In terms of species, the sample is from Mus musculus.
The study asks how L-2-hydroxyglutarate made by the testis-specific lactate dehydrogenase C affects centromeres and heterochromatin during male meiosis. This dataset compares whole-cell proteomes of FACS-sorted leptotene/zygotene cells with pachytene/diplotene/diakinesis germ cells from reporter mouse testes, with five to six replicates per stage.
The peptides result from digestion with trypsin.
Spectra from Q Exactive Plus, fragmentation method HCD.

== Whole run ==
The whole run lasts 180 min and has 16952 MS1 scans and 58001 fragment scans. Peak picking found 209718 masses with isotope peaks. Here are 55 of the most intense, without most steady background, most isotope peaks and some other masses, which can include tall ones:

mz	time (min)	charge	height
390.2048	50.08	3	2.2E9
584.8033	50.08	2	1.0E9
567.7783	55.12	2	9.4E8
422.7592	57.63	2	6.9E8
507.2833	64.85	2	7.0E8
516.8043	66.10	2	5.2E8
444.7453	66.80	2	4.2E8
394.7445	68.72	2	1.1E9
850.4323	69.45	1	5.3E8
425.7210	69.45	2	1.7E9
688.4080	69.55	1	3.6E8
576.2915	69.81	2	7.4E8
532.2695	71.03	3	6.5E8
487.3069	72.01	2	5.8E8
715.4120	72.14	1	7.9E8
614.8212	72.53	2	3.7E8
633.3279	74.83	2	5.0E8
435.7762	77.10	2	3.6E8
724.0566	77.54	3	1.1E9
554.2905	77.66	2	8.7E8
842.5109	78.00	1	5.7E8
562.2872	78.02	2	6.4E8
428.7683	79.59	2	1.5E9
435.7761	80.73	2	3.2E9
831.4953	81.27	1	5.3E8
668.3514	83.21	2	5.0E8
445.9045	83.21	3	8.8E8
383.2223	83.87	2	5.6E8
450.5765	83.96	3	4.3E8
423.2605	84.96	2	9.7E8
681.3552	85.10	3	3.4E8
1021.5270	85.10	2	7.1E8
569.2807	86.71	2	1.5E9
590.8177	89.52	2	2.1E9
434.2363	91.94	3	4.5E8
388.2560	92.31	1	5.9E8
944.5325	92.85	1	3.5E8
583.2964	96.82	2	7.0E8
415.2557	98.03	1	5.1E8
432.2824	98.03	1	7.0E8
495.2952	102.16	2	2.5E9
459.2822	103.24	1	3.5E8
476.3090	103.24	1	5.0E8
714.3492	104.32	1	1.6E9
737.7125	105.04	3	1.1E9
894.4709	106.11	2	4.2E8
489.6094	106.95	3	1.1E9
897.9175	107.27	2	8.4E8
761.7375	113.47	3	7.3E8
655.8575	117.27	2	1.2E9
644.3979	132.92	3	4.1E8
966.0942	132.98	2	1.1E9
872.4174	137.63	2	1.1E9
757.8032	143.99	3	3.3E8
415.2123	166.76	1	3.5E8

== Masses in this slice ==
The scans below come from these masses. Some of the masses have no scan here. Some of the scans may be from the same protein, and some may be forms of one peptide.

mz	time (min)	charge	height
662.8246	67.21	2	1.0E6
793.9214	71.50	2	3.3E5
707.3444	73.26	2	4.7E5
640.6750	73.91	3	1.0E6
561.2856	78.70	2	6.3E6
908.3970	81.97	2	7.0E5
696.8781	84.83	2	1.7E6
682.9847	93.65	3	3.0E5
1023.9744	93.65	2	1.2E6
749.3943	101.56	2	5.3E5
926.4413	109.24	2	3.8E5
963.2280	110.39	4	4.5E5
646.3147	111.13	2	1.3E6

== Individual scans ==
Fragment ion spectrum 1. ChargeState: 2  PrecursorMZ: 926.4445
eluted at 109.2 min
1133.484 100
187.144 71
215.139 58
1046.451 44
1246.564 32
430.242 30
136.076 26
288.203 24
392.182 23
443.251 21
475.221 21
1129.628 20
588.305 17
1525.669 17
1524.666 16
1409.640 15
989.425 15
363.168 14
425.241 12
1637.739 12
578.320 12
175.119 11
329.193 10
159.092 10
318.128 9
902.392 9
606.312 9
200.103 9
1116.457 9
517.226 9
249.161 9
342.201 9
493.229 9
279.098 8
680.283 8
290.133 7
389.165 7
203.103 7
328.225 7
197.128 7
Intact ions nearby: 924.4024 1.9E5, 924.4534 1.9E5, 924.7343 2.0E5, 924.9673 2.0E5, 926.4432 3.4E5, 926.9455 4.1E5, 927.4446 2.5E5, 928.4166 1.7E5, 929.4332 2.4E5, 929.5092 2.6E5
Potential peptides:
1. TILDYISGSNNEDTGPR (99%)
From: Testis expressed gene 16 (Tex16, F6Z198)
Labelled peaks:
1133.484 y11
187.144 a2
215.139 b2
1046.451 y10
1246.564 y12
430.242 y4
136.076 imm(Y)
392.182 LDY internal
443.251 b4
588.305 b5-H2O
1525.669 y14+i
1524.666 y14
1409.640 y13
989.425 y9
425.241 b4-H2O
1637.739 y15
578.320 a5
175.119 y1
329.193 y3
902.392 y8
606.312 b5
1116.457 y11-NH3
342.201 ILD internal
279.098 DY internal
328.225 b3
197.128 b2-H2O

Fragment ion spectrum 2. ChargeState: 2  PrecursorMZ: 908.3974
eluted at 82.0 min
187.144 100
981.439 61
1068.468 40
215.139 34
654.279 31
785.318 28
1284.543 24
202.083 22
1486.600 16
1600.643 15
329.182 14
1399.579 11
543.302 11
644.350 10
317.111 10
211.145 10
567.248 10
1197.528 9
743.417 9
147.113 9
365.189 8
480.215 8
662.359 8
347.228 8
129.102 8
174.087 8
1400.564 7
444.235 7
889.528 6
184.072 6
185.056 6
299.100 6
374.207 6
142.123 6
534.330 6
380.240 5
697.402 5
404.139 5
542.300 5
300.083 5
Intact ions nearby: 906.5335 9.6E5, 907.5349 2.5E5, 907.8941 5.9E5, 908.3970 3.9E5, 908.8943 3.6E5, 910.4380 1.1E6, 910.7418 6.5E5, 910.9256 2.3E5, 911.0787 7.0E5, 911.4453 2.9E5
Potential peptides:
1. TINSDSESPVMSSDSMK via the M+1 peak (99%)
From: Testis expressed gene 16 (Tex16, F6Z198)
Labelled peaks:
187.144 a2
981.439 y9
1068.468 y10
215.139 b2
654.279 y6
785.318 y7
1284.543 y12
202.083 NS internal
1486.600 y14
1600.643 y15
329.182 b3
1399.579 y13
317.111 NSD internal
567.248 y5
1197.528 y11
147.113 y1
365.189 y3
480.215 y4
129.102 y1-H2O
174.087 NS-CO internal
184.072 NS-H2O internal
299.100 NSD-H2O internal
404.139 NSDS internal

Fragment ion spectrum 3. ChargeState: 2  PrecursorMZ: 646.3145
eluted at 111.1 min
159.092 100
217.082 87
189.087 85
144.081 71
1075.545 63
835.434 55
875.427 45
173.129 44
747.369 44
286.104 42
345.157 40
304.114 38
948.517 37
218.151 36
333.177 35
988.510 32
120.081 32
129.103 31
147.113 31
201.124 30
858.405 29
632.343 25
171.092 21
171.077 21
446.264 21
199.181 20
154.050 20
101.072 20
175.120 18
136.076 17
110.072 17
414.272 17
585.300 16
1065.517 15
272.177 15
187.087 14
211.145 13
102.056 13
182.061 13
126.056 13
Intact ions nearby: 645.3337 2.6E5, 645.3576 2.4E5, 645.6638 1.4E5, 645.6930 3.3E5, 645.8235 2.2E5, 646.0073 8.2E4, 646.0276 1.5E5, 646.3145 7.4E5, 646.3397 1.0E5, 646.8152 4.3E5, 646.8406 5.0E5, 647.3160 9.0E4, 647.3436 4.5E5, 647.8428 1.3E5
Potential peptides:
1. SESLQDWLDAK (99%)
From: Testis expressed gene 16 (Tex16, F6Z198)
Labelled peaks:
159.092 imm(W)
217.082 b2
189.087 a2
1075.545 y9
875.427 y7
747.369 y6
286.104 b3-H2O
304.114 b3
218.151 y2
333.177 y3
988.510 y8
129.103 y1-H2O
147.113 y1
201.124 y2-NH3
858.405 y7-NH3
632.343 y5
446.264 y4
101.072 imm(Q)
102.056 imm(E)

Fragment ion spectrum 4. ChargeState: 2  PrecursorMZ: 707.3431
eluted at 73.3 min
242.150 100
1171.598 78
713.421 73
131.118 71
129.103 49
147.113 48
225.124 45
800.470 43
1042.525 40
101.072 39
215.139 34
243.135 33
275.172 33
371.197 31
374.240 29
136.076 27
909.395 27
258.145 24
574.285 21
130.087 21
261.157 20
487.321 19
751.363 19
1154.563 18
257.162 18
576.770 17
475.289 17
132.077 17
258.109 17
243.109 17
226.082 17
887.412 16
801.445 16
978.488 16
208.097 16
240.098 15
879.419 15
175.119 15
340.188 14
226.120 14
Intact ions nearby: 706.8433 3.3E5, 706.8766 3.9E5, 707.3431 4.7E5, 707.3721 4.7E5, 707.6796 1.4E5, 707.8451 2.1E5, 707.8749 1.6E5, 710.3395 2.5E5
Potential peptides:
1. IEQYQM[Oxidation]ESGALK via the M+1 peak (99%)
From: Testis expressed gene 16 (Tex16, F6Z198)
Labelled peaks:
242.150 GAL internal
129.103 y1-H2O
147.113 y1
225.124 b2-H2O
101.072 imm(Q)
215.139 a2
243.135 b2
371.197 b3
136.076 imm(Y)
130.087 y1-NH3
751.363 y7
576.770 y10-H2O^2
475.289 y5
978.488 y9-CH4SO
879.419 y8

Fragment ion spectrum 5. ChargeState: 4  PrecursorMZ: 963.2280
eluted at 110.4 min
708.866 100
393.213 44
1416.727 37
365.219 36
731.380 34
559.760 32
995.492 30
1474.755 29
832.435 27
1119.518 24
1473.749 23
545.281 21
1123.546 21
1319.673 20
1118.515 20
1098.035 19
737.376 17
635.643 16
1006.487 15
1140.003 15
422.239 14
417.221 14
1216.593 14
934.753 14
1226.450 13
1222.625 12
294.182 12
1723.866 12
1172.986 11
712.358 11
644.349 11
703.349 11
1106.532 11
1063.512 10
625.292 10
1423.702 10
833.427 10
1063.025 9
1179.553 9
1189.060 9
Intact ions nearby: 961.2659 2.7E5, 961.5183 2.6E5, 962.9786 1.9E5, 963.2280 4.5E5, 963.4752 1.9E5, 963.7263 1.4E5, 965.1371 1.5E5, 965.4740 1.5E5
Potential peptides:
1. KADNTPSIQHLSMPMTTSALSYGPPVQYTSVQNQR via the M+2 peak (90%)
From: Testis expressed gene 16 (Tex16, F6Z198)
Labelled peaks:
708.866 y12^2
1416.727 y12
731.380 y6
995.492 y8
1474.755 y13+i
832.435 y7
1473.749 y13
545.281 y4
1123.546 y9
1319.673 y11
1098.035 b21-NH3^2
737.376 y13^2
1006.487 b19^2
422.239 PPVQ internal
417.221 y3
1216.593 b23^2
1222.625 y10
294.182 PPV internal
712.358 b13^2
644.349 y5
703.349 b13-H2O^2
1106.532 b21^2
1423.702 b13
1063.025 b20^2
1179.553 b22-NH3^2

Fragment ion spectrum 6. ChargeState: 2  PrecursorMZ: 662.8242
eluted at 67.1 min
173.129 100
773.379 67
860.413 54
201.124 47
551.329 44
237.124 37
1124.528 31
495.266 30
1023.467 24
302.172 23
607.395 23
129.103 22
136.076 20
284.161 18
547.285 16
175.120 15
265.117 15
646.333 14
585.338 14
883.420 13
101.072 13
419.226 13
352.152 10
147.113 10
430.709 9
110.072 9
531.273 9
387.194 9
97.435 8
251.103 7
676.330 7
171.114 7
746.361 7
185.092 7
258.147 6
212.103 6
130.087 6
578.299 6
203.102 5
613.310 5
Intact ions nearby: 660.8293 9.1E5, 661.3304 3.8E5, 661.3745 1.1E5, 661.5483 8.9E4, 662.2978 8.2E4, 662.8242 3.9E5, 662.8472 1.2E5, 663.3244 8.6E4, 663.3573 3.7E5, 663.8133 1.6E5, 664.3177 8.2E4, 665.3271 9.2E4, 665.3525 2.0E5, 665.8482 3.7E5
Potential peptides:
1. SITYSPEQGSQK (99%)
From: Testis expressed gene 16 (Tex16, F6Z198)
Labelled peaks:
173.129 a2
773.379 y7
860.413 y8
201.124 b2
237.124 TY-CO internal
1124.528 y10
1023.467 y9
302.172 b3
129.103 y1-H2O
136.076 imm(Y)
284.161 b3-H2O
547.285 y5
265.117 TY internal
101.072 imm(Q)
419.226 y4
352.152 TYS internal
147.113 y1
430.709 y8^2
387.194 y7^2
251.103 YS internal
676.330 y6
185.092 SP internal
258.147 y2-NH3
130.087 y1-NH3

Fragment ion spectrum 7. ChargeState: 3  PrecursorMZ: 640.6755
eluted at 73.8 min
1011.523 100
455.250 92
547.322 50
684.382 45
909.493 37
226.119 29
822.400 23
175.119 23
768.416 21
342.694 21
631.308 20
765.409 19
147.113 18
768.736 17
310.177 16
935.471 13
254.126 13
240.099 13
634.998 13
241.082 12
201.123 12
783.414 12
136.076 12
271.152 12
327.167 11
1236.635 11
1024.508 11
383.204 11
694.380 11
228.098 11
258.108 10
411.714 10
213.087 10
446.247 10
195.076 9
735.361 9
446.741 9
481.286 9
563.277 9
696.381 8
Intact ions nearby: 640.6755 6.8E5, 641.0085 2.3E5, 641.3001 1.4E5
Potential peptides:
1. NRPLSQSLDPQHSVVSR (99%)
From: Testis expressed gene 16 (Tex16, F6Z198)
Labelled peaks:
1011.523 b9
455.250 y8^2
547.322 y5
684.382 y6
909.493 y8
226.119 PQ internal
175.119 y1
342.694 y6^2
765.409 b7-H2O
254.126 b2-NH3
634.998 parent-NH3^3
201.123 LS internal
783.414 b7
271.152 b2
1236.635 b11
383.204 b7-H2O^2
213.087 DP internal
446.247 y8-H2O^2
446.741 y8-NH3^2
481.286 b4
696.381 b6

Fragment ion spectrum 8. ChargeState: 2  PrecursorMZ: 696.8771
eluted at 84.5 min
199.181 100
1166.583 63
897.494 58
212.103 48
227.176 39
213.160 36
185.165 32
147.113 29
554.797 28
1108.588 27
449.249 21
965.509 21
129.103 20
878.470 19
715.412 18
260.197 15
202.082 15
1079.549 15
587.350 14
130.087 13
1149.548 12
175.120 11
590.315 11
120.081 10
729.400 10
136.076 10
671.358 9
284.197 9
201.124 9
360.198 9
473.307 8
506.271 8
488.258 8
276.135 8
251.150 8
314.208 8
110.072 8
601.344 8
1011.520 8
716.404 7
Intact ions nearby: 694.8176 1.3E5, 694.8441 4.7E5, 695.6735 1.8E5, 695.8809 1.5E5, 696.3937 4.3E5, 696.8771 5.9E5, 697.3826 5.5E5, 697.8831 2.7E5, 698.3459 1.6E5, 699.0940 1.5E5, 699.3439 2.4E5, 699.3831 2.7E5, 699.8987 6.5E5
Potential peptides:
1. LLSNSYQNNVIK (90%)
From: Testis expressed gene 16 (Tex16, F6Z198)
Labelled peaks:
199.181 a2
1166.583 y10
227.176 b2
213.160 VI internal
185.165 VI-CO internal
147.113 y1
965.509 y8
129.103 y1-H2O
878.470 y7
715.412 y6
260.197 y2
202.082 SN internal
1079.549 y9
587.350 y5
130.087 y1-NH3
1149.548 y10-NH3
136.076 imm(Y)
201.124 LS internal
473.307 y4
314.208 b3

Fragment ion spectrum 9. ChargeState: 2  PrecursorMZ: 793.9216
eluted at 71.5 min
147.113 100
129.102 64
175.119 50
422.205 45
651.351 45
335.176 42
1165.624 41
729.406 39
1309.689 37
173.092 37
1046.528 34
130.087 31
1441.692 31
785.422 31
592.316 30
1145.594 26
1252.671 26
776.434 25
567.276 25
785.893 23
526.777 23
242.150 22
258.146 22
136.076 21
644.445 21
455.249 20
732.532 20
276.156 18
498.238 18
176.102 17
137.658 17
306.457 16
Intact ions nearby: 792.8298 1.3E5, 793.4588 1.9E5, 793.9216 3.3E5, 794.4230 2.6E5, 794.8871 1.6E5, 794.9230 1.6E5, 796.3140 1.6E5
Potential peptides:
1. VADRPVTQQGLSGMK (99%)
From: Intraflagellar transport protein 74 homolog (Ift74, Q8BKE9)
Labelled peaks:
147.113 y1
129.102 y1-H2O
422.205 y4
651.351 y12^2
335.176 y3
1165.624 b11
1309.689 b13
130.087 y1-NH3
592.316 y6
1145.594 y11
1252.671 b12
526.777 b10^2
258.146 a3

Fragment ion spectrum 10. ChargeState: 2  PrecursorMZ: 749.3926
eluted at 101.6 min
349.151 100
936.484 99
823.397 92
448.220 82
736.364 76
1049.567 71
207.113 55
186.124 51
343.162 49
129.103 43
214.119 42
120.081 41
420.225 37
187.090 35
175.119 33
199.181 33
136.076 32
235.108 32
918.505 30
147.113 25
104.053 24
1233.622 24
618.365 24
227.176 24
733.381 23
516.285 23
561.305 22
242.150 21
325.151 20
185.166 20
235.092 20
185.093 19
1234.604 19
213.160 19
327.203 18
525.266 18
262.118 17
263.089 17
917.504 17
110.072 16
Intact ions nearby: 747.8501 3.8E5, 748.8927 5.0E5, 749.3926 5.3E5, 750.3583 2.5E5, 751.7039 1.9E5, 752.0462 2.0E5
Potential peptides:
1. SFNVIISPNYNTK via the M+1 peak (99%)
From: Testis expressed gene 16 (Tex16, F6Z198)
Labelled peaks:
349.151 b3
936.484 y8
823.397 y7
448.220 b4
736.364 y6
1049.567 y9
207.113 a2
186.124 NV-CO internal
129.103 y1-H2O
214.119 NV internal
120.081 imm(F)
420.225 a4
199.181 II-CO internal
136.076 imm(Y)
235.108 b2
147.113 y1
227.176 II internal
516.285 y9-H2O^2
561.305 b5
185.166 VI-CO internal
185.093 SP internal
213.160 VI internal
327.203 NVI internal
525.266 y4
262.118 FN internal

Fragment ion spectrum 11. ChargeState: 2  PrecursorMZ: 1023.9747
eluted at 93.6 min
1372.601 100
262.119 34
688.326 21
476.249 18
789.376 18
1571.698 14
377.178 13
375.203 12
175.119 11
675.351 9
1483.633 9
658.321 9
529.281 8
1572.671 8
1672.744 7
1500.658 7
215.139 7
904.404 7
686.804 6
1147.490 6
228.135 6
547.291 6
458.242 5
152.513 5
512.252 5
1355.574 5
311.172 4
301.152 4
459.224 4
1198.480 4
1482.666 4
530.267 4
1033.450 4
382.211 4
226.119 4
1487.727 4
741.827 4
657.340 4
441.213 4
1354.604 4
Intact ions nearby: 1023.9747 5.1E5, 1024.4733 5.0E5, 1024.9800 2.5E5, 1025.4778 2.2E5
Potential peptides:
1. FNLTAQPQNEDTPDVSDR (99%)
From: Testis expressed gene 16 (Tex16, F6Z198)
Labelled peaks:
1372.601 y12
262.119 b2
688.326 y6
476.249 b4
789.376 y7
1571.698 b14
377.178 y3
375.203 b3
175.119 y1
675.351 b6
1483.633 y13-NH3
658.321 b6-NH3
529.281 b5-H2O
1672.744 y15
1500.658 y13
215.139 LT internal
904.404 y8
686.804 y12^2
1147.490 y10
228.135 NL internal
547.291 b5
458.242 b4-H2O
1355.574 y12-NH3
301.152 TAQ internal
459.224 b4-NH3
530.267 b5-NH3
1033.450 y9
226.119 QP internal
741.827 y13-H2O^2
657.340 b6-H2O

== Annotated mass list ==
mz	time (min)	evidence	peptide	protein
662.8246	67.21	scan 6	SITYSPEQGSQK	Tex16
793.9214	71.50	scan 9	VADRPVTQQGLSGMK	Ift74
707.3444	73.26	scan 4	IEQYQM[Oxidation]ESGALK via the M+1 peak	Tex16
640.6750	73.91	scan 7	NRPLSQSLDPQHSVVSR	Tex16
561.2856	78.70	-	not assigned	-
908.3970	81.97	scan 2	TINSDSESPVMSSDSMK via the M+1 peak	Tex16
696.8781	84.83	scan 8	LLSNSYQNNVIK	Tex16
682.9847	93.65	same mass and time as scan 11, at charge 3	FNLTAQPQNEDTPDVSDR	Tex16
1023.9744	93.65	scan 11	FNLTAQPQNEDTPDVSDR	Tex16
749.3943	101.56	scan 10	SFNVIISPNYNTK via the M+1 peak	Tex16
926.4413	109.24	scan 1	TILDYISGSNNEDTGPR	Tex16
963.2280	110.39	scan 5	KADNTPSIQHLSMPMTTSALSYGPPVQYTSVQNQR via the M+2 peak	Tex16
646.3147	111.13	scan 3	SESLQDWLDAK	Tex16

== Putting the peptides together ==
- Scans 1, 2, 3, 4, 5, 6, 7, 8, 10 and 11: 10 peptides of Testis expressed gene 16 (Tex16, F6Z198). These scans cover residues 64-98, 243-254, 403-419, 442-452, 731-742, 796-812, 880-897, 1063-1079, 1095-1106 and 1246-1258 of its 1435 residues.